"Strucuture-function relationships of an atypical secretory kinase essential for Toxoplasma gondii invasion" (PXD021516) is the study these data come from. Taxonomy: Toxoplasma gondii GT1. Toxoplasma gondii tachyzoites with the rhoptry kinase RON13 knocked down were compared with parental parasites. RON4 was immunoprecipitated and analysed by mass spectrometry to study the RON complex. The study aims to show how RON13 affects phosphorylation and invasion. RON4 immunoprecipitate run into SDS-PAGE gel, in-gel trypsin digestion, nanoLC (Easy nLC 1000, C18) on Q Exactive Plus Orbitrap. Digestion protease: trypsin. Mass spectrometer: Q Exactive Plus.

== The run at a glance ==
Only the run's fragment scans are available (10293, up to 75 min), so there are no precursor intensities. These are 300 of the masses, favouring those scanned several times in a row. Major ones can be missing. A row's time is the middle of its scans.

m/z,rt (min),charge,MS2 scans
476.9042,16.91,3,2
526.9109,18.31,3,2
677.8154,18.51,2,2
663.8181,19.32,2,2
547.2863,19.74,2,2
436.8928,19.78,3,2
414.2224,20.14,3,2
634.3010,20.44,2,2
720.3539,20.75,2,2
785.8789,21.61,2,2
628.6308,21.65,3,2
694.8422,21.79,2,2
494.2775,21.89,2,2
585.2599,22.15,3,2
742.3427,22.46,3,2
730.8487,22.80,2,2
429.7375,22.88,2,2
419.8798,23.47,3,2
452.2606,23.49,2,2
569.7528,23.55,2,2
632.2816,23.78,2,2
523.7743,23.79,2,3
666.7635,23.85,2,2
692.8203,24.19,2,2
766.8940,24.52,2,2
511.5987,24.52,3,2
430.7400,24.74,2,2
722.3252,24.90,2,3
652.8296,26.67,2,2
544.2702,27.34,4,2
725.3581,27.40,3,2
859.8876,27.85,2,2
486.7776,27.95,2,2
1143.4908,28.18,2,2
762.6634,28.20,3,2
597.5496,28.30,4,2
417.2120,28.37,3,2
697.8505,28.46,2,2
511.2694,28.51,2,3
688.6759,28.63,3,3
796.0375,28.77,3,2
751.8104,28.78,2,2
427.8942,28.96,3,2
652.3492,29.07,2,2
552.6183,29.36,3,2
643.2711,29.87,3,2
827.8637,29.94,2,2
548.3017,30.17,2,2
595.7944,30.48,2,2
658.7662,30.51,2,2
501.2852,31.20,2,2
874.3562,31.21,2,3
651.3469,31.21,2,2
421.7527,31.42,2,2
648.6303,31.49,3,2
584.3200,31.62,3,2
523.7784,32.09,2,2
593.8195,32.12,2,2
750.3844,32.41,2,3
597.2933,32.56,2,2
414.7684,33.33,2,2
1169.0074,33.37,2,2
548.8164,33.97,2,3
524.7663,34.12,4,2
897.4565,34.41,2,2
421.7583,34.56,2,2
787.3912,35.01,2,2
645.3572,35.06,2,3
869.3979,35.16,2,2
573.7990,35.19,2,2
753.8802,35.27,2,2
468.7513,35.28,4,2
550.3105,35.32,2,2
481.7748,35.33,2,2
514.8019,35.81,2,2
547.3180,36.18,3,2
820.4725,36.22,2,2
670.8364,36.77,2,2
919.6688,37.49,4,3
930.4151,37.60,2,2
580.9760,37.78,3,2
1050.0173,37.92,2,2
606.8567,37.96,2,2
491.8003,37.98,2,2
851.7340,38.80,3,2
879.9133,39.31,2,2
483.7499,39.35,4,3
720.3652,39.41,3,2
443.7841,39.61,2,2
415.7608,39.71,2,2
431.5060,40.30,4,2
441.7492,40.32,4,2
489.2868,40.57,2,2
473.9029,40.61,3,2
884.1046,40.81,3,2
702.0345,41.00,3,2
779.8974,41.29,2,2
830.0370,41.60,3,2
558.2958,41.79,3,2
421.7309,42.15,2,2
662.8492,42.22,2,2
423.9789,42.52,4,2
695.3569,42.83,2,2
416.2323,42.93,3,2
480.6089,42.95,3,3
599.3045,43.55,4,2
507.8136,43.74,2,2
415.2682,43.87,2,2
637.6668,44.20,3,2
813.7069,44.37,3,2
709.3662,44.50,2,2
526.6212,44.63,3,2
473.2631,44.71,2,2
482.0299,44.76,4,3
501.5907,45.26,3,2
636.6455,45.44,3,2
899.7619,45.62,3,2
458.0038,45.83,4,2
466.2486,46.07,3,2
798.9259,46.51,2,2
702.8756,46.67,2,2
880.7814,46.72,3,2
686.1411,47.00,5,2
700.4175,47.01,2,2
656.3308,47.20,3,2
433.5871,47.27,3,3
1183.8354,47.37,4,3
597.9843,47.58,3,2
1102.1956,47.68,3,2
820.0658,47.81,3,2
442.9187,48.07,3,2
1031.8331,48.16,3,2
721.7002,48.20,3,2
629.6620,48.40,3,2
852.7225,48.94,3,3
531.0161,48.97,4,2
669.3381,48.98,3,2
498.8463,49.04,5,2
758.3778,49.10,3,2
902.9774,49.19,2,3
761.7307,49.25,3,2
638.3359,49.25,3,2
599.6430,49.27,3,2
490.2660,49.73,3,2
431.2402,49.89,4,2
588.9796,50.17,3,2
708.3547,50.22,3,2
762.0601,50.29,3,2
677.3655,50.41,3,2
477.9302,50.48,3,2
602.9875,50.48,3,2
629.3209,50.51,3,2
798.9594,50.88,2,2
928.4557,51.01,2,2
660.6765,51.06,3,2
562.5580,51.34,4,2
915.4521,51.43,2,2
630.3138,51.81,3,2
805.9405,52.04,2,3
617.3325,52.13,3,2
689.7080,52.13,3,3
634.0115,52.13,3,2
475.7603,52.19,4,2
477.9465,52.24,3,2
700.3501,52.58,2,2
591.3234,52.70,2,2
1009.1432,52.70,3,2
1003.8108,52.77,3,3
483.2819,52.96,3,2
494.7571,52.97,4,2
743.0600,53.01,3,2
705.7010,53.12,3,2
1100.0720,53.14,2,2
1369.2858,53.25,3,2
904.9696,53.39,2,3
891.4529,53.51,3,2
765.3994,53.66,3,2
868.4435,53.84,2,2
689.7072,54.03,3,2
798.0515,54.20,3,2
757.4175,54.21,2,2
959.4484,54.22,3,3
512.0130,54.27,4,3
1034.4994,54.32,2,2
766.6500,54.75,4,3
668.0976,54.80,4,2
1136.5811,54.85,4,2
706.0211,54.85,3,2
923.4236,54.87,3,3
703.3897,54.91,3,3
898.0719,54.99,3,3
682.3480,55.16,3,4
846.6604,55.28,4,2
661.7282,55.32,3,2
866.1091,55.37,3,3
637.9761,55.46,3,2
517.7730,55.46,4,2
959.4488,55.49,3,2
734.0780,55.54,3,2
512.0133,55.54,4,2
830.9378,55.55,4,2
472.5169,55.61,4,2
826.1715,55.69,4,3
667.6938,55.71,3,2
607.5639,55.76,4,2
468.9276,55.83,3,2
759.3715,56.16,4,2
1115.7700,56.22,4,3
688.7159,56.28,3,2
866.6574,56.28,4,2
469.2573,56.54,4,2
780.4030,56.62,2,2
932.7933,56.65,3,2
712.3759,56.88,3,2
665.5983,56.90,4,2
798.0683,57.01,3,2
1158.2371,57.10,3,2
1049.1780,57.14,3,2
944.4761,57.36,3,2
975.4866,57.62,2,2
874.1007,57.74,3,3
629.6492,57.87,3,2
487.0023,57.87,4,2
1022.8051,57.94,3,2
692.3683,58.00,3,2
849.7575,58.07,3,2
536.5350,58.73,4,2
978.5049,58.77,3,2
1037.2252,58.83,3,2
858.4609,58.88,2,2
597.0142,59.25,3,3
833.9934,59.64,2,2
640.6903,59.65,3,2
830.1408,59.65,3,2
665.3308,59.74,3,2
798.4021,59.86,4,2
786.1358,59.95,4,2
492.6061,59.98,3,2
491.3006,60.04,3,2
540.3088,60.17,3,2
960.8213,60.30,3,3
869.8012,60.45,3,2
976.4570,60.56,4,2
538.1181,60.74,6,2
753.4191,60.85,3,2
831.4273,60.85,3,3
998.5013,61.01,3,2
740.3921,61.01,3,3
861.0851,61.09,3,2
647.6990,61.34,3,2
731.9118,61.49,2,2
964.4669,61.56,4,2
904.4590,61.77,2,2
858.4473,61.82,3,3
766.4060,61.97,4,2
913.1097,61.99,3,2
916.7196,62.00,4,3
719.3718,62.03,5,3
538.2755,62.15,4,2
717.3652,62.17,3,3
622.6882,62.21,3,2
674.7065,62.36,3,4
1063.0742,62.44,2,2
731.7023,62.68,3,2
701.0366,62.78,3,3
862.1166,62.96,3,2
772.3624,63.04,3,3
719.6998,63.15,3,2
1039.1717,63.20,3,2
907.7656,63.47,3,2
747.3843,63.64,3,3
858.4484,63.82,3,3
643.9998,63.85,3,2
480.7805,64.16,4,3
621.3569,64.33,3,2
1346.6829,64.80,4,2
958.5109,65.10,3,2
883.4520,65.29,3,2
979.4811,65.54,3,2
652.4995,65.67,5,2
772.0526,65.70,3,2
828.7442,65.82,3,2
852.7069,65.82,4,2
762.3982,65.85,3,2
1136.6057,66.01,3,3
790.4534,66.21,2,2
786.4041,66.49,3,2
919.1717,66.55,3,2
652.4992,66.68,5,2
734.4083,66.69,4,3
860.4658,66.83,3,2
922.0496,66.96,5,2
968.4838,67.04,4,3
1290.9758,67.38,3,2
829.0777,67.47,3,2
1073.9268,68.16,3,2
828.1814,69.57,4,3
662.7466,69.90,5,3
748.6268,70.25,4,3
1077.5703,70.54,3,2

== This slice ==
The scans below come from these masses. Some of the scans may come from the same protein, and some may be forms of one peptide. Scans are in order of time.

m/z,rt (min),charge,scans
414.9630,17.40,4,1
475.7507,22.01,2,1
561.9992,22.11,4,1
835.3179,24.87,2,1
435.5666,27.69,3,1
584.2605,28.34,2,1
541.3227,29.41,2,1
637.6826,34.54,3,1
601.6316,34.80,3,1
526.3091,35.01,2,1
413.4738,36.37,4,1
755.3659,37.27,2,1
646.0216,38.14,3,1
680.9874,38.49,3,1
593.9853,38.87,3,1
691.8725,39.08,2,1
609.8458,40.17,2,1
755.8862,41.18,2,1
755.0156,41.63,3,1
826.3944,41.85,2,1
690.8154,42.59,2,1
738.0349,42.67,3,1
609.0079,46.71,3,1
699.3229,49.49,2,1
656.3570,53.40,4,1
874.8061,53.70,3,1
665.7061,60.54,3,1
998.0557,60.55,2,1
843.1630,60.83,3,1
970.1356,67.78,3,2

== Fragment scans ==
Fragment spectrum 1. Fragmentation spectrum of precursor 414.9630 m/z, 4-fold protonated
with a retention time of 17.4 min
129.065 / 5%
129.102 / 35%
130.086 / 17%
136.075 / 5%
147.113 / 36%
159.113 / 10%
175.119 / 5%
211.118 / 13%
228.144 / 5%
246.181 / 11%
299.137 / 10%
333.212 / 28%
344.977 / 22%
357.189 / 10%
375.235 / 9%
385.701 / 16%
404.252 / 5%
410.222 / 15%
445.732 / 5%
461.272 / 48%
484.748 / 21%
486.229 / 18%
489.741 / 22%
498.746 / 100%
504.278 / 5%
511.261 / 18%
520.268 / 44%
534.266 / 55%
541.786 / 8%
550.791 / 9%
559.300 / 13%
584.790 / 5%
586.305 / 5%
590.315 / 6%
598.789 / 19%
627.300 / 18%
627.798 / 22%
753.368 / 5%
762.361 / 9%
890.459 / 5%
Candidate sequences:
* AREEAGRPEAEGASVK [firm, 99%]
Peak assignments: {"y1": 147.113, "y2": 246.181, "y3": 333.212, "y4": 404.252, "y5": 461.272, "y6": 590.315, "y11++": 550.791, "y12++": 586.305, "b2": 228.144, "b3": 357.189, "b4": 486.229, "b7++": 385.701, "b9++": 498.746, "b10++": 534.266, "b11++": 598.789, "b12++": 627.300, "y1-H2O": 129.102, "y1-NH3": 130.086, "y11-H2O++": 541.786, "b2-NH3": 211.118, "b6-NH3++": 299.137, "b7-NH3": 753.368, "b9-H2O++": 489.741, "int(AG)": 129.065, "b12++ 13C": 627.798}

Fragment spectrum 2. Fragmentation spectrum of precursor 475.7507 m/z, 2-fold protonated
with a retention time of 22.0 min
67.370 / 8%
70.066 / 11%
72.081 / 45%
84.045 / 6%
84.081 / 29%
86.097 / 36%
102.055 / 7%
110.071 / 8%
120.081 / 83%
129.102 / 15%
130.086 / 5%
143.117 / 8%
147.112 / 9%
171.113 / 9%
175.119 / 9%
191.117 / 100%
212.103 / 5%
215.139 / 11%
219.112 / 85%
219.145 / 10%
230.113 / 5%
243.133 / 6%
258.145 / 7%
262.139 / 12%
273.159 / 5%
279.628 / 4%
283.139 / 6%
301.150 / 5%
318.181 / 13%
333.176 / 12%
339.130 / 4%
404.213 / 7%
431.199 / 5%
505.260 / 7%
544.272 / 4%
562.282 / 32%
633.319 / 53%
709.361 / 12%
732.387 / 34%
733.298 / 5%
Candidate sequences:
* AFVAGTAADK [firm, 99%]
Peak assignments: {"y1": 147.112, "y2": 262.139, "y3": 333.176, "y4": 404.213, "y5": 505.260, "y6": 562.282, "y7": 633.319, "y8": 732.387, "b2": 219.112, "b3": 318.181, "y1-H2O": 129.102, "y1-NH3": 130.086, "y6-H2O": 544.272, "a2": 191.117, "int(VA-CO)": 143.117, "int(VA)": 171.113, "int(AGT-H2O)": 212.103, "int(AGT)": 230.113, "int(AGTA)": 301.150, "imm(V)": 72.081, "imm(K-NH3)": 84.081, "imm(F)": 120.081}

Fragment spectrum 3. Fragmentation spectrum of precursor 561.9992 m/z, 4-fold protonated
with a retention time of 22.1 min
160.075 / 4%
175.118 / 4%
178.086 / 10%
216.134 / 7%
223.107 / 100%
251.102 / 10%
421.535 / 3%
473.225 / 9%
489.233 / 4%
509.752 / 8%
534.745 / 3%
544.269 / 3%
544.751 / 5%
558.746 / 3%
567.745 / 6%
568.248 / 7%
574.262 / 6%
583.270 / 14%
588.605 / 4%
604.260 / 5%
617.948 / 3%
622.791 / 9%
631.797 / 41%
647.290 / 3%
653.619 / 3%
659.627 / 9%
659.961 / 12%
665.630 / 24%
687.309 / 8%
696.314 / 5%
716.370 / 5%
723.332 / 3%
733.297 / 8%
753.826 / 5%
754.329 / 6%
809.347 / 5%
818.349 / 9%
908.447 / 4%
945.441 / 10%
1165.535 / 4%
Candidate sequences:
* SYGSSKEDEPPC[+57.0215]PRPGC[+57.0215]GHK [good, 90%]
Peak assignments: {"y8": 908.447, "y9++": 534.745, "y10": 1165.535, "y10++": 583.270, "y11++": 631.797, "y11+++": 421.535, "y12++": 696.314, "y13++": 753.826, "y14++": 818.349, "y15+++": 588.605, "y18+++": 665.630, "b2": 251.102, "y12-H2O++": 687.309, "y14-H2O++": 809.347, "a2": 223.107, "int(SK)": 216.134, "y13++ 13C": 754.329}

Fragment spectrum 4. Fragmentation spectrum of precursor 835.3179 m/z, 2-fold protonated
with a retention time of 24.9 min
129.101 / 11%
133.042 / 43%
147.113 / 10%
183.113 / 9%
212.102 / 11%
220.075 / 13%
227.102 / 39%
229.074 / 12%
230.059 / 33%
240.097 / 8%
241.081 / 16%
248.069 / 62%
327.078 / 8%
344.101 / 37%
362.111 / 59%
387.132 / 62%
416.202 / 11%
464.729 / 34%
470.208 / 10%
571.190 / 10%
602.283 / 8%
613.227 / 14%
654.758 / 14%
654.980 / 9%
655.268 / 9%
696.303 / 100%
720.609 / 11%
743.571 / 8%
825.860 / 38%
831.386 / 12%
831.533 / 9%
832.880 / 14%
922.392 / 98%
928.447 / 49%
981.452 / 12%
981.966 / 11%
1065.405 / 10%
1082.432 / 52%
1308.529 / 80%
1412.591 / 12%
Candidate sequences:
* C[+57.0215]SNPEC[+57.0215]PEPEC[+57.0215]YK [firm, 99%]
Peak assignments: {"y1": 147.113, "y3": 470.208, "y5": 696.303, "y7": 922.392, "y8": 1082.432, "y10": 1308.529, "y10++": 654.758, "b2": 248.069, "b3": 362.111, "y1-H2O": 129.101, "y8-NH3": 1065.405, "b2-H2O": 230.059, "b3-H2O": 344.101, "b5-NH3": 571.190, "a1": 133.042, "a2": 220.075, "int(NP)": 212.102, "int(PE)": 227.102, "int(PEC[+57.0215])": 387.132, "int(PEC[+57.0215]PE)": 613.227}

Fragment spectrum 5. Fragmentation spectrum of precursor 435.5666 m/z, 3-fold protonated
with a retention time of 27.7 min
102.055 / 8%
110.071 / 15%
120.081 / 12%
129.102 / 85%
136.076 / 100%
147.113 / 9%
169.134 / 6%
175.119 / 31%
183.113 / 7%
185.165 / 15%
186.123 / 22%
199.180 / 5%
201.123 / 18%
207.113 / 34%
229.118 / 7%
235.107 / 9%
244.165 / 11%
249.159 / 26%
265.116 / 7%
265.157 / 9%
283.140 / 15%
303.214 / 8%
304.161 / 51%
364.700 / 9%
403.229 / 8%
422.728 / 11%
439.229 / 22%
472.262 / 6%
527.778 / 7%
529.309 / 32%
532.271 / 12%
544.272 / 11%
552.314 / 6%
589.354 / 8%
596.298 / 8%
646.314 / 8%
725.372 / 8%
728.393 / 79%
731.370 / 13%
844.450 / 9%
Candidate sequences:
* LYDGKPVIDER [firm, 99%]
Peak assignments: {"y1": 175.119, "y2": 304.161, "y4": 532.271, "y6": 728.393, "y6++": 364.700, "y10++": 596.298, "a2": 249.159, "int(GK)": 186.123, "int(ID-CO)": 201.123, "int(ID)": 229.118, "imm(E)": 102.055, "imm(Y)": 136.076}

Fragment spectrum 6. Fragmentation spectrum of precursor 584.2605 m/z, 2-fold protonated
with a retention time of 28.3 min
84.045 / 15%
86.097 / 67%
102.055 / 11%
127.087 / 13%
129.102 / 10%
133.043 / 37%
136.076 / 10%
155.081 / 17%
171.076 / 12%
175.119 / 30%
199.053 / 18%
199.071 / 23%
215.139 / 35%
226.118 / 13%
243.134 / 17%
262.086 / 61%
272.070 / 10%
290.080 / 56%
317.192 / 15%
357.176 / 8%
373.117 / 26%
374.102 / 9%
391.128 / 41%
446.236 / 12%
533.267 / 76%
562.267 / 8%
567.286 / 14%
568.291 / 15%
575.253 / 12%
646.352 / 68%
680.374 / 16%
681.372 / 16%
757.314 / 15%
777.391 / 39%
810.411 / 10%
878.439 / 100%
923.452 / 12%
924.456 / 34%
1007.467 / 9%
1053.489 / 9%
Candidate sequences:
* C[+57.0215]ETMLSEAAR [firm, 99%]
Peak assignments: {"y1": 175.119, "y3": 317.192, "y4": 446.236, "y5": 533.267, "y6": 646.352, "y7": 777.391, "y8": 878.439, "b2": 290.080, "b3": 391.128, "b2-H2O": 272.070, "b3-H2O": 373.117, "a1": 133.043, "a2": 262.086, "precursor-H2O++": 575.253, "imm(E-H2O)": 84.045, "imm(L/I)": 86.097, "imm(E)": 102.055}

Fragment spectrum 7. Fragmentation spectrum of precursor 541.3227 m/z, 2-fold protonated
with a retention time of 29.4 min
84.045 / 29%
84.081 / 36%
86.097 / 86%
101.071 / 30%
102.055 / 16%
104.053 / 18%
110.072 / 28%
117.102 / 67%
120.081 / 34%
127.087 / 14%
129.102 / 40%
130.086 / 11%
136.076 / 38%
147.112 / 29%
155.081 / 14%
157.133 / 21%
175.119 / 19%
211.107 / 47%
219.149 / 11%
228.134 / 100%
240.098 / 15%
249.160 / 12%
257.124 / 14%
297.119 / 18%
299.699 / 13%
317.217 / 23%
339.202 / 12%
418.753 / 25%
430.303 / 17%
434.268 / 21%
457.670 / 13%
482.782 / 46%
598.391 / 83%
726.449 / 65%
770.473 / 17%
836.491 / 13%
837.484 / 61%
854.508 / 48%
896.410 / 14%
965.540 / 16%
Candidate sequences:
* VQQGAPALGIK [firm, 99%]
Peak assignments: {"y1": 147.112, "y3": 317.217, "y4": 430.303, "y6": 598.391, "y6++": 299.699, "y8": 726.449, "y9": 854.508, "b2": 228.134, "y1-H2O": 129.102, "y1-NH3": 130.086, "y9-NH3": 837.484, "y10-NH3": 965.540, "b2-NH3": 211.107, "int(QQ)": 257.124, "int(PALG)": 339.202, "imm(Q-NH3)": 84.045, "imm(K-NH3)": 84.081, "imm(L/I)": 86.097, "imm(Q)": 101.071}

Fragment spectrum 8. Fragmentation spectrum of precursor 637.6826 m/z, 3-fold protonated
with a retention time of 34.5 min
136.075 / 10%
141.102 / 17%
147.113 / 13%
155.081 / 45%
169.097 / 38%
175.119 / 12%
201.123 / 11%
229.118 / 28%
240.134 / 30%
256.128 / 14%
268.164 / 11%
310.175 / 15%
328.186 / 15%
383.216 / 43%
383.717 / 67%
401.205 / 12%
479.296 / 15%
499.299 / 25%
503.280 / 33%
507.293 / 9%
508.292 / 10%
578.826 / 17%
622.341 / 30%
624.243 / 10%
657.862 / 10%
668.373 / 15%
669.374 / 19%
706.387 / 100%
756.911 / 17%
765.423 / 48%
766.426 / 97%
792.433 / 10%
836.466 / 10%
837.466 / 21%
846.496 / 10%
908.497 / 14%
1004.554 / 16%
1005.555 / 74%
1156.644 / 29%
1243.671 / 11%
Candidate sequences:
* LDVATPASPASRPGAPLYK [firm, 99%]
Peak assignments: {"y1": 147.113, "y2": 310.175, "y11": 1156.644, "y11++": 578.826, "y12": 1243.671, "y12++": 622.341, "y13++": 657.862, "y14++": 706.387, "y15++": 756.911, "y16++": 792.433, "b2": 229.118, "b3": 328.186, "a2": 201.123, "int(PAS)": 256.128, "imm(Y)": 136.075}

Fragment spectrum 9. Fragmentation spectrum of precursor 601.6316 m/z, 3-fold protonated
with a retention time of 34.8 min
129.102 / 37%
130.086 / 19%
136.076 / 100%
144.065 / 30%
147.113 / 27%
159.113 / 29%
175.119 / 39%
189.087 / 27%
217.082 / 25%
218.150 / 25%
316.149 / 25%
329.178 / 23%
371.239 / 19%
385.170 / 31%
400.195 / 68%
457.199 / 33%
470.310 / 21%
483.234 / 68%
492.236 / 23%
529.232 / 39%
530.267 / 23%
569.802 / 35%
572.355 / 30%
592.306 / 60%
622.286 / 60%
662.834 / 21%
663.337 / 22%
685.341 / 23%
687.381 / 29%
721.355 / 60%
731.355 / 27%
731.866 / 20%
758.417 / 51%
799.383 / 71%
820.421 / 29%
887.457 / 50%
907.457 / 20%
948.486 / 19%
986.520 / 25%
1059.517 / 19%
Candidate sequences:
* HRYEVNPSVVGSMEAK [firm, 99%]
Peak assignments: {"y1": 147.113, "y2": 218.150, "y6": 622.286, "y7": 721.355, "y8": 820.421, "y9": 907.457, "b5": 685.341, "b6": 799.383, "b6++": 400.195, "b8++": 492.236, "b12++": 663.337, "y1-H2O": 129.102, "y1-NH3": 130.086, "y3-H2O": 329.178, "b8-H2O++": 483.234, "imm(Y)": 136.076}

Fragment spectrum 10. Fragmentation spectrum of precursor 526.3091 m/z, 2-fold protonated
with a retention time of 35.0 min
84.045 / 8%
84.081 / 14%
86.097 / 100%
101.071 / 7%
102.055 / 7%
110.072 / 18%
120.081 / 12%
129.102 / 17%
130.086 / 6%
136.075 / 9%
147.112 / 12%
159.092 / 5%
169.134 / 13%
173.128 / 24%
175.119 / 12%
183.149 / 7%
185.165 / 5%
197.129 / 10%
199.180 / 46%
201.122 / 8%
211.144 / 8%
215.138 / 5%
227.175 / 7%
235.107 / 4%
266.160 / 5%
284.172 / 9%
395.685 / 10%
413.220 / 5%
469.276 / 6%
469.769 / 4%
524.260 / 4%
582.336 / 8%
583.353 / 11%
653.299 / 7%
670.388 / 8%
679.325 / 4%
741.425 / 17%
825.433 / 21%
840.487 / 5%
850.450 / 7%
Candidate sequences:
* LIGWGQIHK [good, 90%]
Peak assignments: {"y1": 147.112, "y2": 284.172, "y5": 582.336, "y7": 825.433, "y7++": 413.220, "y8++": 469.769, "b2": 227.175, "y1-H2O": 129.102, "y1-NH3": 130.086, "y2-H2O": 266.160, "a2": 199.180, "imm(Q-NH3)": 84.045, "imm(K-NH3)": 84.081, "imm(L/I)": 86.097, "imm(Q)": 101.071, "imm(H)": 110.072, "imm(W)": 159.092}

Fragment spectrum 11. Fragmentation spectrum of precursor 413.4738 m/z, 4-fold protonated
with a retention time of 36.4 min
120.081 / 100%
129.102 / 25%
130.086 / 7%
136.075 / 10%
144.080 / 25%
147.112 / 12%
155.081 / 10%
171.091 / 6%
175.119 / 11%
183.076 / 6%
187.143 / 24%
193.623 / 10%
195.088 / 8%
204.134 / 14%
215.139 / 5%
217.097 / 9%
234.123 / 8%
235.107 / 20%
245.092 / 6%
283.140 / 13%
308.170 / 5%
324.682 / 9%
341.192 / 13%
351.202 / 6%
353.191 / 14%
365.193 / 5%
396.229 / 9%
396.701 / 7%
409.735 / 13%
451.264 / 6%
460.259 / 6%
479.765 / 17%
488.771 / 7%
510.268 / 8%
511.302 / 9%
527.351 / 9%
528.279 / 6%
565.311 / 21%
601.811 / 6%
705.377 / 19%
Candidate sequences:
* QATINFGTIGHVAHGK [firm, 99%]
Peak assignments: {"y1": 147.112, "y2": 204.134, "y3": 341.192, "y5": 511.302, "y6++": 324.682, "y7": 705.377, "y7++": 353.191, "y8++": 409.735, "y9++": 460.259, "y10++": 488.771, "b5": 528.279, "y1-H2O": 129.102, "y1-NH3": 130.086, "y10-H2O++": 479.765, "b2-NH3": 183.076, "b3-H2O": 283.140, "b4-H2O": 396.229, "b5-H2O": 510.268, "int(TI-CO)": 187.143, "int(GH)": 195.088, "int(TI)": 215.139, "int(IGH)": 308.170, "int(GHVA)": 365.193, "imm(F)": 120.081}

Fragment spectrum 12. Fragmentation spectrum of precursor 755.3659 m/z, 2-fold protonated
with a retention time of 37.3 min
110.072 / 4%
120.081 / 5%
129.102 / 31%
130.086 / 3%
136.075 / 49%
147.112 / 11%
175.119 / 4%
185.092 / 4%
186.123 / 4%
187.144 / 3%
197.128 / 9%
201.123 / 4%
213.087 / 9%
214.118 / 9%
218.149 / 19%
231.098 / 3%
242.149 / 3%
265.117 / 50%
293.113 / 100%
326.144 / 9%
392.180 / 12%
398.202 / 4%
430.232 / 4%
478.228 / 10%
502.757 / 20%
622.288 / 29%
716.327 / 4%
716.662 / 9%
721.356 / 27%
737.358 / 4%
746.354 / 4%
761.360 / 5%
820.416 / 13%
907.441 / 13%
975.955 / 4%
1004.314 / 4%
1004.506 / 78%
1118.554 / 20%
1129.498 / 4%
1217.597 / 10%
Relative to scan 9, the neutral mass is about 293.16 Da lighter. Recurring here: scan 9's y1, y2, y6, y7, y8 and y9. Shifted by that mass: that scan's b5 to 392.180 (b3 here).
Candidate sequences:
* YEVNPSVVGSMEAK [firm, 99%]
Peak assignments: {"y1": 147.112, "y2": 218.149, "y4": 478.228, "y6": 622.288, "y7": 721.356, "y8": 820.416, "y9": 907.441, "y10": 1004.506, "y10++": 502.757, "y11": 1118.554, "y12": 1217.597, "b2": 293.113, "b3": 392.180, "y1-H2O": 129.102, "y1-NH3": 130.086, "y2-NH3": 201.123, "a2": 265.117, "precursor-H2O++": 746.354, "int(PS)": 185.092, "int(VN-CO)": 186.123, "int(VN)": 214.118, "int(VNPS)": 398.202, "imm(Y)": 136.075}

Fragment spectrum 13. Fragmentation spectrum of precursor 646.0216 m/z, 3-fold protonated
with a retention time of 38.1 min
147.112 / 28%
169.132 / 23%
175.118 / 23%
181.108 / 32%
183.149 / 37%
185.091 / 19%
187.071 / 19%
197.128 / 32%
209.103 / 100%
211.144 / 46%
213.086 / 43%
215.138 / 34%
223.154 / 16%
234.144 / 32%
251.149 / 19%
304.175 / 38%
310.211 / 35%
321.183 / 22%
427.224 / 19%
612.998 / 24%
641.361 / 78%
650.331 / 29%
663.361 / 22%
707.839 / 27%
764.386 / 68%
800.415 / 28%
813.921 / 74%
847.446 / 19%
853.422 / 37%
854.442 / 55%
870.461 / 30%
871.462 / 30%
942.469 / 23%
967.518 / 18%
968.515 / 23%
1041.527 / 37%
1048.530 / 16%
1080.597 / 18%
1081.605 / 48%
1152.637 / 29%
Candidate sequences:
* VPLVLDSQNVAHSIC[+57.0215]KR [firm, 99%]
Peak assignments: {"y1": 175.118, "y5": 663.361, "y6": 800.415, "y7": 871.462, "y11++": 650.331, "y12++": 707.839, "y13++": 764.386, "y14++": 813.921, "y15++": 870.461, "y16+++": 612.998, "b2": 197.128, "b3": 310.211, "y7-H2O++": 427.224, "a2": 169.132, "precursor++": 968.515}

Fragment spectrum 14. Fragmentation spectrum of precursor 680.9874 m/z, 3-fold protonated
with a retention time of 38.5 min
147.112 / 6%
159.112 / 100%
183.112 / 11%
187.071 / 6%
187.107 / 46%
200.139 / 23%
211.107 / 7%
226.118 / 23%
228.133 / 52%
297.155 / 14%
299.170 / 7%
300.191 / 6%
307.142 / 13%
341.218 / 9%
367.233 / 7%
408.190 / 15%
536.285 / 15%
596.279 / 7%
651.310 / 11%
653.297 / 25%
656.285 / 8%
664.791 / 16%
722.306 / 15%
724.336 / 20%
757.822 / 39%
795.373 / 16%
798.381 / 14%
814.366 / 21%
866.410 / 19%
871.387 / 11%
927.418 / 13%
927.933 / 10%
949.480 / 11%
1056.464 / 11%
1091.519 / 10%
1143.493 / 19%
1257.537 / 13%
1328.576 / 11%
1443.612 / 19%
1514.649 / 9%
Candidate sequences:
* SVLNLADANSEEFDKTC[+57.0215]K [firm, 99%]
Peak assignments: {"y1": 147.112, "y2": 307.142, "y3": 408.190, "y4": 536.285, "y5": 651.310, "y6": 798.381, "y7": 927.418, "y8": 1056.464, "y9": 1143.493, "y10": 1257.537, "y11": 1328.576, "y11++": 664.791, "y12": 1443.612, "y12++": 722.306, "y13": 1514.649, "y13++": 757.822, "y14++": 814.366, "y15++": 871.387, "y16++": 927.933, "b2": 187.107, "b3": 300.191, "a2": 159.112, "int(AD)": 187.071, "int(LN-CO)": 200.139, "int(LN)": 228.133, "int(NLA)": 299.170, "int(LNL)": 341.218}

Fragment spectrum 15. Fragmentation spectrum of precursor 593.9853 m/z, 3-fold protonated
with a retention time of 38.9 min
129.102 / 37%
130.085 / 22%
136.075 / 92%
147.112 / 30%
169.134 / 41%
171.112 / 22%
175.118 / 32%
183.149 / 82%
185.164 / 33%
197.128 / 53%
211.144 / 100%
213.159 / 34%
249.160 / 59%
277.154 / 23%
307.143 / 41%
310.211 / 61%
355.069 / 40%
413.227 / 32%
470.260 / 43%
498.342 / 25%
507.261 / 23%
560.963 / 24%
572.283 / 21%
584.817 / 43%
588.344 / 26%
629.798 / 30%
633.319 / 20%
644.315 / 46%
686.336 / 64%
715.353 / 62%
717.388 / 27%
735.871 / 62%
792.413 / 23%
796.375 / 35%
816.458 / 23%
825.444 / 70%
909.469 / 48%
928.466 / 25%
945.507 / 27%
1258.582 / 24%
Compared with scan 13, this peptide measures about 156.11 Da lighter. Shared peaks include scan 13's b2 and b3. Moved by the same mass, divided by the ion's charge: scan 13's y5 to 507.261 (y4 here), y6 to 644.315 (y5 here), y7 to 715.353 (y6 here), y11++ to 572.283 (y10++ here), y12++ to 629.798 (y11++ here).
Candidate sequences:
* VPLVLDSQNVAHSIC[+57.0215]K [firm, 99%]
Peak assignments: {"y1": 147.112, "y2": 307.143, "y4": 507.261, "y5": 644.315, "y6": 715.353, "y8": 928.466, "y10++": 572.283, "y11": 1258.582, "y11++": 629.798, "y12++": 686.336, "y13++": 735.871, "y14++": 792.413, "y15+++": 560.963, "b2": 197.128, "b3": 310.211, "y1-H2O": 129.102, "y1-NH3": 130.085, "a2": 169.134}

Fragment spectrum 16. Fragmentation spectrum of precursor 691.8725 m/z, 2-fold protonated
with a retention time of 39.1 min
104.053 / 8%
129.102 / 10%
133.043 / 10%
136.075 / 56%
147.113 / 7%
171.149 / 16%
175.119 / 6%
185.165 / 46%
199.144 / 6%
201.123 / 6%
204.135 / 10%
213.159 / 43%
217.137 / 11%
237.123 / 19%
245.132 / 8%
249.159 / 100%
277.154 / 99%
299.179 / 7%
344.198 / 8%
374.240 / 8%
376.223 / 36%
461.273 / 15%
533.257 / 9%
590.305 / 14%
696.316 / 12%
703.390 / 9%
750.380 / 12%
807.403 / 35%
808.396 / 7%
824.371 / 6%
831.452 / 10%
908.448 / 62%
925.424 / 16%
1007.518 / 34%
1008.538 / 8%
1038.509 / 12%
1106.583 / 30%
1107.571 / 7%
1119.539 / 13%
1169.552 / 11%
Candidate sequences:
* YIVVTGGTMSGLGK [firm, 99%]
Peak assignments: {"y1": 147.113, "y2": 204.135, "y4": 374.240, "y5": 461.273, "y8": 750.380, "y9": 807.403, "y10": 908.448, "y11": 1007.518, "y12": 1106.583, "b2": 277.154, "b3": 376.223, "y1-H2O": 129.102, "a2": 249.159, "int(VV-CO)": 171.149, "int(IV-CO)": 185.165, "int(VV)": 199.144, "int(VT)": 201.123, "int(IV)": 213.159, "imm(M)": 104.053, "imm(Y)": 136.075}
Looks chimeric with: TYC[+57.0215]QQIGNLMR (2+), giving y1 175.119, y5 590.305, y6 703.390, y7 831.452, y9 1119.539

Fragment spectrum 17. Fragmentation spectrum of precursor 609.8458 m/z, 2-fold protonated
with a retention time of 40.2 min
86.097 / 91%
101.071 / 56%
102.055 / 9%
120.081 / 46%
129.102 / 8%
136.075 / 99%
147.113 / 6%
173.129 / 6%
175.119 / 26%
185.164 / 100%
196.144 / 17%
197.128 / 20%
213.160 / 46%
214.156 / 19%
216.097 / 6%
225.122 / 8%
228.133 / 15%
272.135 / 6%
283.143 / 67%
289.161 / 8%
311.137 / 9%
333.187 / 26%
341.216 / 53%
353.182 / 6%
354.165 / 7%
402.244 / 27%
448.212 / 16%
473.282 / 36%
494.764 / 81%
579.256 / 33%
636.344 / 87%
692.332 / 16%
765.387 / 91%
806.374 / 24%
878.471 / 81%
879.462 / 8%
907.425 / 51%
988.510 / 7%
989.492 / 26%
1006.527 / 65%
Candidate sequences:
* LVQIEYALNR [firm, 99%]
Peak assignments: {"y1": 175.119, "y2": 289.161, "y3": 402.244, "y4": 473.282, "y5": 636.344, "y6": 765.387, "y7": 878.471, "y8": 1006.527, "b2": 213.160, "b3": 341.216, "y2-NH3": 272.135, "y8-H2O": 988.510, "y8-H2O++": 494.764, "a2": 185.164, "int(VQ)": 228.133, "imm(L/I)": 86.097, "imm(Q)": 101.071, "imm(E)": 102.055, "imm(Y)": 136.075}
Looks chimeric with: YFTNLMDASR (2+), giving b2 311.137, y3 333.187, y4 448.212, y5 579.256, y7 806.374, y8 907.425

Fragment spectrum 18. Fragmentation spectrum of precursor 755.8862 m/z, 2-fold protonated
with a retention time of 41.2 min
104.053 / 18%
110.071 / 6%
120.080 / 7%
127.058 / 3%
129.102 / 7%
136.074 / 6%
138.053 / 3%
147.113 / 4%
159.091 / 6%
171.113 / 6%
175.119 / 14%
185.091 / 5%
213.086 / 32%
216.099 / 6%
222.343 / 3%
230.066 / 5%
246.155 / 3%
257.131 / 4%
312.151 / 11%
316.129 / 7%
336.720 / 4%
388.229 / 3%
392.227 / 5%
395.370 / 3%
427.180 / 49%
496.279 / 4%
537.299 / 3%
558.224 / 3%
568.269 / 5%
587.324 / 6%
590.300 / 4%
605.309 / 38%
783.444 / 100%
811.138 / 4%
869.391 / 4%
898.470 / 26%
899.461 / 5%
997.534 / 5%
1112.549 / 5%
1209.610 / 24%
Candidate sequences:
* IGMPDVDPVAQAAAR [firm, 99%]
Peak assignments: {"y1": 175.119, "y2": 246.155, "y4": 388.229, "y6": 587.324, "y8": 783.444, "y8++": 392.227, "y9": 898.470, "y10": 997.534, "y12": 1209.610, "y12++": 605.309, "b2": 171.113, "int(PD-CO)": 185.091, "int(PD)": 213.086, "int(PDVD)": 427.180, "imm(M)": 104.053}

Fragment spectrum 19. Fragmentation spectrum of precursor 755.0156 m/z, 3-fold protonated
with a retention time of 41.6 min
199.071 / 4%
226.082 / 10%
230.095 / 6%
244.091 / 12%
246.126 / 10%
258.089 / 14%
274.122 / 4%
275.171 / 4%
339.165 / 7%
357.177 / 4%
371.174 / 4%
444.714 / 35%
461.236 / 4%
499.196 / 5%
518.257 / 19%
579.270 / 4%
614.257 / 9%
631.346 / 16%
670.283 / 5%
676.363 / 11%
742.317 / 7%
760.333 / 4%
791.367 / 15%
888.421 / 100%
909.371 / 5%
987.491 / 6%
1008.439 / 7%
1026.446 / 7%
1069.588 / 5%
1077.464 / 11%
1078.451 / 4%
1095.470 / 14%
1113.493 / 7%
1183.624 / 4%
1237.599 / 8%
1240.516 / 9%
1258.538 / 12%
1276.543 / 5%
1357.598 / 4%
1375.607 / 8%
Candidate sequences:
* ENLC[+57.0215]LC[+57.0215]HVSYVPC[+57.0215]IGGEQK [firm, 99%]
Peak assignments: {"y2": 275.171, "y4": 461.236, "y5": 518.257, "y6": 631.346, "y7": 791.367, "y8": 888.421, "y8++": 444.714, "y9": 987.491, "y11": 1237.599, "b2": 244.091, "b3": 357.177, "b8": 1026.446, "b9": 1113.493, "b10": 1276.543, "b11": 1375.607, "b2-H2O": 226.082, "b3-H2O": 339.165, "b4-H2O": 499.196, "b7-H2O": 909.371, "b8-H2O": 1008.439, "b9-H2O": 1095.470, "b10-H2O": 1258.538, "b11-H2O": 1357.598, "int(PC[+57.0215]-CO)": 230.095, "int(LC[+57.0215]-CO)": 246.126, "int(PC[+57.0215])": 258.089, "int(LC[+57.0215])": 274.122, "int(PC[+57.0215]I)": 371.174, "int(PC[+57.0215]IGGE)": 614.257}

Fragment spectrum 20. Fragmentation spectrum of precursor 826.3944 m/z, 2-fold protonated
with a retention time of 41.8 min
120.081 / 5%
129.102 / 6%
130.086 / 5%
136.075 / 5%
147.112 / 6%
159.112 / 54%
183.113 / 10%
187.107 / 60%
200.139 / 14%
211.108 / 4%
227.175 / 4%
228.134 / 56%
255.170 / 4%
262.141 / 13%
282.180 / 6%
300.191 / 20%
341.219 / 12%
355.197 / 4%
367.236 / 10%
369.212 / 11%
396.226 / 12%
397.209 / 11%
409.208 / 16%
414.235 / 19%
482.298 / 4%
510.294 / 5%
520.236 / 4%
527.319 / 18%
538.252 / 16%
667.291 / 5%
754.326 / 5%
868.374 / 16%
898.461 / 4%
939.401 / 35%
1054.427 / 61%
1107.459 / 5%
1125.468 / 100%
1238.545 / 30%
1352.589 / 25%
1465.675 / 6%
Relative to scan 14, this peptide measures about 389.17 Da lighter. Recurring here: scan 14's b2, b3 and y1. Shifted by that mass: that scan's y5 to 262.141 (y2 here), y6 to 409.208 (y3 here), y7 to 538.252 (y4 here), y8 to 667.291 (y5 here), y9 to 754.326 (y6 here).
Candidate sequences:
* SVLNLADANSEEFDK [firm, 99%]
Peak assignments: {"y1": 147.112, "y2": 262.141, "y3": 409.208, "y4": 538.252, "y5": 667.291, "y6": 754.326, "y7": 868.374, "y8": 939.401, "y9": 1054.427, "y10": 1125.468, "y11": 1238.545, "y12": 1352.589, "y13": 1465.675, "b2": 187.107, "b3": 300.191, "b4": 414.235, "b5": 527.319, "b9": 898.461, "y1-H2O": 129.102, "y1-NH3": 130.086, "y4-H2O": 520.236, "y10-H2O": 1107.459, "b3-H2O": 282.180, "b4-H2O": 396.226, "b4-NH3": 397.209, "b5-NH3": 510.294, "a2": 159.112, "int(LN-CO)": 200.139, "int(LN)": 228.134, "int(LNL)": 341.219, "imm(F)": 120.081}

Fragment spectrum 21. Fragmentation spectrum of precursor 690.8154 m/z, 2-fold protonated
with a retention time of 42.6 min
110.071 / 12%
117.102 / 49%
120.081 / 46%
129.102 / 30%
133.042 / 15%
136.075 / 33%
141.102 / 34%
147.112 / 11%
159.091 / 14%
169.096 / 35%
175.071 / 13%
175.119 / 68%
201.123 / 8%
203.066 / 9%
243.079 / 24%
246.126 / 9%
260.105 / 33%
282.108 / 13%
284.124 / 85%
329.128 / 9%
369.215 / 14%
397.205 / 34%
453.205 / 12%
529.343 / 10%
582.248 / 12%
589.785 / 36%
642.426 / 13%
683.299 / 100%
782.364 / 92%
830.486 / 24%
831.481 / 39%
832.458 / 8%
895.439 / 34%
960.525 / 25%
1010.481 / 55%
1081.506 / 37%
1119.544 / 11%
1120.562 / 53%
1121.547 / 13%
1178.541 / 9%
Candidate sequences:
* DSPADLVTEYDR [firm, 99%]
Peak assignments: {"y1": 175.119, "y3": 453.205, "y4": 582.248, "y5": 683.299, "y6": 782.364, "y7": 895.439, "y8": 1010.481, "y9": 1081.506, "y10": 1178.541, "y10++": 589.785, "b2": 203.066, "b3-H2O": 282.108, "a2": 175.071, "int(PA-CO)": 141.102, "int(PA)": 169.096, "int(VT)": 201.123, "int(PAD)": 284.124, "int(PADL)": 397.205, "imm(Y)": 136.075}

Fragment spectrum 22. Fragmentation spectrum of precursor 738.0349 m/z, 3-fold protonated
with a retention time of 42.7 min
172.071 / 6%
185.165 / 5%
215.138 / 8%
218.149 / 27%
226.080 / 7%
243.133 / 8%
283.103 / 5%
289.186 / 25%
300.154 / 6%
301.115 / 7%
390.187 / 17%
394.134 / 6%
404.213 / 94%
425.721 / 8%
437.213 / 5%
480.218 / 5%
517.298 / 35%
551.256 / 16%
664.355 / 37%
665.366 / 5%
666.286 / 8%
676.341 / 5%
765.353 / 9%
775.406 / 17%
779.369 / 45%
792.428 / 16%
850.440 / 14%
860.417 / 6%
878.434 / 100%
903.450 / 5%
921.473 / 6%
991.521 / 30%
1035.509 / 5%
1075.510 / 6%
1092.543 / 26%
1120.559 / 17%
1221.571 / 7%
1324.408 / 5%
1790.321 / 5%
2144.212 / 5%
Candidate sequences:
* LGEHNIDVLEGNEQFINAAK with an M+1 precursor [good, 90%]
Peak assignments: {"y2": 218.149, "y3": 289.186, "b3": 300.154, "b4": 437.213, "b5": 551.256, "b7": 779.369, "b7++": 390.187, "b8": 878.434, "b9": 991.521, "b10": 1120.559, "y8-NH3": 903.450, "b8-H2O": 860.417, "a8": 850.440, "int(GN)": 172.071, "int(LE-CO)": 215.138, "int(LE)": 243.133, "int(EGN-H2O)": 283.103, "int(EGN)": 301.115, "int(HNID)": 480.218}

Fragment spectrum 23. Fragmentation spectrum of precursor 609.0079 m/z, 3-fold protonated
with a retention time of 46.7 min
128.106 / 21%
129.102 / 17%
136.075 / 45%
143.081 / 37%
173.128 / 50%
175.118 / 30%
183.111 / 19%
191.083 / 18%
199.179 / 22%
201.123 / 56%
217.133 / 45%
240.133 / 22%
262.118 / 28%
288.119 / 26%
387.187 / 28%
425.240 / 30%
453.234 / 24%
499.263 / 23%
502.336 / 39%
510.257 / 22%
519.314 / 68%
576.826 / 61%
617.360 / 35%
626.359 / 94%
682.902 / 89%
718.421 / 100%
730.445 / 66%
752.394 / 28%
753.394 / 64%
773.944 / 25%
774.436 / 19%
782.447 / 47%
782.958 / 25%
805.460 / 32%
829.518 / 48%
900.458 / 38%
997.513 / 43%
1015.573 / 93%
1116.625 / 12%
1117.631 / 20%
Candidate sequences:
* FNQALVDLTALGGRPPR [good, 90%]
Peak assignments: {"y1": 175.118, "y10++": 519.314, "y11++": 576.826, "y12++": 626.359, "y13++": 682.902, "y14++": 718.421, "y15++": 782.447, "b2": 262.118, "y12-H2O++": 617.360}

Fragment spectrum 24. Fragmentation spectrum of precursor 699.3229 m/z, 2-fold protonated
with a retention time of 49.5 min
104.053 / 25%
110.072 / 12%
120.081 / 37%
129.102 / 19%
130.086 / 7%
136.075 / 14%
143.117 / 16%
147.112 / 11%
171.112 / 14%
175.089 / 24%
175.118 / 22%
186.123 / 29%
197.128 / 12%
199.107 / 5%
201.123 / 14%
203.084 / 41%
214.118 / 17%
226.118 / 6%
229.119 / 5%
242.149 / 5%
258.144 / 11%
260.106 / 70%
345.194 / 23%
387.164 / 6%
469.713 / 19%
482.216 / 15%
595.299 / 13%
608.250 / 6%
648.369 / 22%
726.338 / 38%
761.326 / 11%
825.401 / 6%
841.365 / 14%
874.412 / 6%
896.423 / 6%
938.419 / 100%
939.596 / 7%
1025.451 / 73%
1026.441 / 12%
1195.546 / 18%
Candidate sequences:
* MAGLSPDMIFC[+57.0215]R [firm, 99%]
Peak assignments: {"y1": 175.118, "y3": 482.216, "y4": 595.299, "y5": 726.338, "y6": 841.365, "y7": 938.419, "y7++": 469.713, "y8": 1025.451, "y10": 1195.546, "b2": 203.084, "b3": 260.106, "a2": 175.089, "int(GL-CO)": 143.117, "int(GL)": 171.112, "int(LS)": 201.123, "int(AGL)": 242.149, "int(GLS)": 258.144, "imm(M)": 104.053, "imm(F)": 120.081}

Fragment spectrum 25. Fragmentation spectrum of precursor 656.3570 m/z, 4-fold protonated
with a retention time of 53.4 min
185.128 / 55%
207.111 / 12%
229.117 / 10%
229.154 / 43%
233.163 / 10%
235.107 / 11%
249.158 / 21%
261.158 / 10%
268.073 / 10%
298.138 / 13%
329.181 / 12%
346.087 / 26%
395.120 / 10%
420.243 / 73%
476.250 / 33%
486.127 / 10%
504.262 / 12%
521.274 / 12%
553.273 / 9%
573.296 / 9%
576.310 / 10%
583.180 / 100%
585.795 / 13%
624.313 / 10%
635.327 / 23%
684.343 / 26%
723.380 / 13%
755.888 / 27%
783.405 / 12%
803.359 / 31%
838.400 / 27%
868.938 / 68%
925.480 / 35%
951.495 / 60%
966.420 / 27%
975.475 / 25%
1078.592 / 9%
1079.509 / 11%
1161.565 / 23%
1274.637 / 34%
Candidate sequences:
* IALFTQVLPEHVISVHDVANTYR [firm, 99%]
Peak assignments: {"y4": 553.273, "y5": 624.313, "y6": 723.380, "y7": 838.400, "y8": 975.475, "y10": 1161.565, "y11": 1274.637, "y13++": 755.888, "y13+++": 504.262, "y15++": 868.938, "y16++": 925.480, "b2": 185.128, "int(TQV)": 329.181, "int(FTQV)": 476.250, "int(PEHVI)": 576.310}

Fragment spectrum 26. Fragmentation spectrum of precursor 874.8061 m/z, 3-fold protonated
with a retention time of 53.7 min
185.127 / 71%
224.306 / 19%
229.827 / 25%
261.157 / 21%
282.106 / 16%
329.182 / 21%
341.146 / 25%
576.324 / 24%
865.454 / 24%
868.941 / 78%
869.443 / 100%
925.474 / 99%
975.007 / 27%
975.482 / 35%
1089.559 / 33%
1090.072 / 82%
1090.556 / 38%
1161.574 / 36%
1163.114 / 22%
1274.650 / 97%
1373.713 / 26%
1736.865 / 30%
Same neutral mass as scan 25, at another charge and at about the same time. The peaks in common include scan 25's b2, y8, y10, y11, y15++ and y16++.
Candidate sequences:
* IALFTQVLPEHVISVHDVANTYR [good, 90%]
Peak assignments: {"y8": 975.482, "y10": 1161.574, "y11": 1274.650, "y12": 1373.713, "y15": 1736.865, "y15++": 868.941, "y16++": 925.474, "y17++": 975.007, "y19++": 1089.559, "y20++": 1163.114, "b2": 185.127, "int(LF)": 261.157, "int(TQV)": 329.182, "y15++ 13C": 869.443}

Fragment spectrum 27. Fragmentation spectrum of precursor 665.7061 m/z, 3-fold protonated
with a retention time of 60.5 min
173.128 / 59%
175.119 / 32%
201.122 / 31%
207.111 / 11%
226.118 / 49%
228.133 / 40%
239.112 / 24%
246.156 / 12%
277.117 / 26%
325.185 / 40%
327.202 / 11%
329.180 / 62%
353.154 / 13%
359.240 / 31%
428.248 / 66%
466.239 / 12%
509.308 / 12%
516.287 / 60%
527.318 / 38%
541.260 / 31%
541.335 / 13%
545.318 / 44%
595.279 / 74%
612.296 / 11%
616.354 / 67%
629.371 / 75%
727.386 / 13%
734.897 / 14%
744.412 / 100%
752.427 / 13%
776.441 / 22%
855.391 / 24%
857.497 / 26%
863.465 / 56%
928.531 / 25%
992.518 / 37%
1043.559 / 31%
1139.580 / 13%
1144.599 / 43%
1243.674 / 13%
Candidate sequences:
* TVQVVPQVTDAIQAWIAR [firm, 99%]
Peak assignments: {"y1": 175.119, "y2": 246.156, "y3": 359.240, "y4": 545.318, "y5": 616.354, "y6": 744.412, "y7": 857.497, "y8": 928.531, "y9": 1043.559, "y10": 1144.599, "y11": 1243.674, "y13++": 734.897, "b2": 201.122, "b3": 329.180, "b4": 428.248, "b5": 527.318, "b7": 752.427, "y6-NH3": 727.386, "b5-H2O": 509.308, "a2": 173.128, "int(PQ)": 226.118, "int(VQ)": 228.133, "int(VPQ)": 325.185, "int(VQV)": 327.202, "int(PQVTD)": 541.260, "int(PQVTDA)": 612.296}
Looks chimeric with: THNLEPYFESFINNLR (3+), giving b2 239.112, b3 353.154, b4 466.239, y4 516.287, b5 595.279, y5 629.371, y6 776.441, b7 855.391, y7 863.465, y8 992.518, y9 1139.580

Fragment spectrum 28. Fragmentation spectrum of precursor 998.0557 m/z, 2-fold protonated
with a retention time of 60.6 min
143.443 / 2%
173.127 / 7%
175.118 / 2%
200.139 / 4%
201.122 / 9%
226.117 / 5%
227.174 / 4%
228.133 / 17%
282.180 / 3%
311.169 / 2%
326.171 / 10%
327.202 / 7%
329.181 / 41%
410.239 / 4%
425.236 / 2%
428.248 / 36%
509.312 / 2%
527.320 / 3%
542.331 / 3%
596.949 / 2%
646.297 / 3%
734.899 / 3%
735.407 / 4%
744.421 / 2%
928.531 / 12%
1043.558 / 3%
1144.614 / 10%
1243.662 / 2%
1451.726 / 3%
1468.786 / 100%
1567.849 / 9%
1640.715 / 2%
Same neutral mass as scan 27, in a different charge state and at about the same time. The peaks in common include that scan's b5, y1, y6, y8, y9, y10, y11 and y13++.
Candidate sequences:
* TVQVVPQVTDAIQAWIAR [firm, 99%]
Peak assignments: {"y1": 175.118, "y6": 744.421, "y8": 928.531, "y9": 1043.558, "y10": 1144.614, "y11": 1243.662, "y13": 1468.786, "y13++": 734.899, "y14": 1567.849, "b2": 201.122, "b3": 329.181, "b4": 428.248, "b5": 527.320, "b3-H2O": 311.169, "b4-H2O": 410.239, "b5-H2O": 509.312, "b7-NH3": 735.407, "a2": 173.127, "int(VQ-CO)": 200.139, "int(PQ)": 226.117, "int(VQ)": 228.133, "int(VQV)": 327.202}

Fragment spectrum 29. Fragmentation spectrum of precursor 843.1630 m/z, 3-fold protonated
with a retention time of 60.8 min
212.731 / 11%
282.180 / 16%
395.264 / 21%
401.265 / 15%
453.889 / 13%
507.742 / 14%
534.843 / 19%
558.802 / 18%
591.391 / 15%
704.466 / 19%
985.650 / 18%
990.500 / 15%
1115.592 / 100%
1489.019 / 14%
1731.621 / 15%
Candidate sequences:
* LPAIPVLPLATVGGLPASQTLIEEK [good, 90%]
Peak assignments: {"y10": 1115.592, "b3": 282.180, "b4": 395.264, "b6": 591.391, "b7": 704.466, "b10": 985.650}

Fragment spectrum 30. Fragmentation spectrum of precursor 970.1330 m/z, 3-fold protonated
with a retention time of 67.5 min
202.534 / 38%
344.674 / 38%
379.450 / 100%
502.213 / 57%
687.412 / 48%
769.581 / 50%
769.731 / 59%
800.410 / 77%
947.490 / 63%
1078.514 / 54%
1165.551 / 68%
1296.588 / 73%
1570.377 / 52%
Candidate sequences:
* DSAGNIQC[+57.0215]RPIVSTIMSMFAEENPLK [tentative, 60%]
* something else [tentative, 40%]
Peak assignments: {"y7": 800.410, "y9": 1078.514, "y10": 1165.551, "y11": 1296.588}

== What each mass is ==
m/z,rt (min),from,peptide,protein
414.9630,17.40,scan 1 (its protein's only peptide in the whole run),AREEAGRPEAEGASVK,Peptidase c13 family protein (S7VW45) (rests on one peptide)
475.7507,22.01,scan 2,AFVAGTAADK,protein-synthesizing GTPase (A0A125YRD1)
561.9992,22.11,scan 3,SYGSSKEDEPPC[+57.0215]PRPGC[+57.0215]GHK,protein-synthesizing GTPase (A0A125YRD1)
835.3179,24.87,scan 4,C[+57.0215]SNPEC[+57.0215]PEPEC[+57.0215]YK,protein-synthesizing GTPase (A0A125YRD1)
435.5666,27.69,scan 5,LYDGKPVIDER,CTP synthase (A0A125YWQ6)
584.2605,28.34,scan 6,C[+57.0215]ETMLSEAAR,CTP synthase (A0A125YWQ6)
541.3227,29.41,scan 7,VQQGAPALGIK,Proteasome subunit alpha type-2 (A0A125YFE8)
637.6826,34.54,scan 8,LDVATPASPASRPGAPLYK,CTP synthase (A0A125YWQ6)
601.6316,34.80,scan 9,HRYEVNPSVVGSMEAK,CTP synthase (A0A125YWQ6)
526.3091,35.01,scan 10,LIGWGQIHK,protein-synthesizing GTPase (A0A125YRD1)
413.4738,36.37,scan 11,QATINFGTIGHVAHGK,protein-synthesizing GTPase (A0A125YRD1)
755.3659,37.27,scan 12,YEVNPSVVGSMEAK,CTP synthase (A0A125YWQ6)
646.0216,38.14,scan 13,VPLVLDSQNVAHSIC[+57.0215]KR,CTP synthase (A0A125YWQ6)
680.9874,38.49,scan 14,SVLNLADANSEEFDKTC[+57.0215]K,CTP synthase (A0A125YWQ6)
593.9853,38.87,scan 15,VPLVLDSQNVAHSIC[+57.0215]K,CTP synthase (A0A125YWQ6)
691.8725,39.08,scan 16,YIVVTGGTMSGLGK,CTP synthase (A0A125YWQ6)
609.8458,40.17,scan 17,LVQIEYALNR,Proteasome subunit alpha type-2 (A0A125YFE8)
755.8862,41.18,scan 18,IGMPDVDPVAQAAAR,Inositol-1-monophosphatase (S7UK47)
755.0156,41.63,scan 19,ENLC[+57.0215]LC[+57.0215]HVSYVPC[+57.0215]IGGEQK,CTP synthase (A0A125YWQ6)
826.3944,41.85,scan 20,SVLNLADANSEEFDK,CTP synthase (A0A125YWQ6)
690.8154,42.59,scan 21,DSPADLVTEYDR,Inositol-1-monophosphatase (S7UK47)
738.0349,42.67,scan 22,LGEHNIDVLEGNEQFINAAK with an M+1 precursor,"Trypsin (P00761) of Sus scrofa, a contaminant"
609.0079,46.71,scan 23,FNQALVDLTALGGRPPR,Signal recognition particle receptor alpha subunit (S7UTQ2)
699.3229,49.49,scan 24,MAGLSPDMIFC[+57.0215]R,CTP synthase (A0A125YWQ6)
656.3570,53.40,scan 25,IALFTQVLPEHVISVHDVANTYR,CTP synthase (A0A125YWQ6)
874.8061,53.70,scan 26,IALFTQVLPEHVISVHDVANTYR,CTP synthase (A0A125YWQ6)
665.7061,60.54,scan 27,TVQVVPQVTDAIQAWIAR,CTP synthase (A0A125YWQ6)
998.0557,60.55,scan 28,TVQVVPQVTDAIQAWIAR,CTP synthase (A0A125YWQ6)
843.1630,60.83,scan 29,LPAIPVLPLATVGGLPASQTLIEEK,Alveolin domain containing intermediate filament IMC14 (S7UYY7)
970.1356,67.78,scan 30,DSAGNIQC[+57.0215]RPIVSTIMSMFAEENPLK (uncertain),"protein-synthesizing GTPase (A0A125YRD1), if the peptide is right"

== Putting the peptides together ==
- Scans 2, 3, 4, 10 and 11: 5 peptides of protein-synthesizing GTPase (TGGT1_235970, A0A125YRD1). These scans cover residues 33-48, 85-117, 203-212 and 447-455 of its 465 residues. Scan 30 may belong here too.
- Scans 5, 6, 8, 9, 12, 13, 14, 15, 16, 19, 20, 24, 25, 26, 27 and 28: 14 peptides of CTP synthase (TGGT1_299210, A0A125YWQ6). These scans cover residues 59-72, 166-183, 229-247, 260-281, 284-323, 326-344, 487-504, 545-555 and 558-573 of its 652 residues.
- Scans 7 and 17: 2 peptides of Proteasome subunit alpha type-2 (TGGT1_287210, A0A125YFE8). These scans cover residues 20-40 of its 236 residues.
- Scans 18 and 21: 2 peptides of Inositol-1-monophosphatase (TGGT1_222970, S7UK47). These scans cover residues 50-61 and 182-196 of its 297 residues.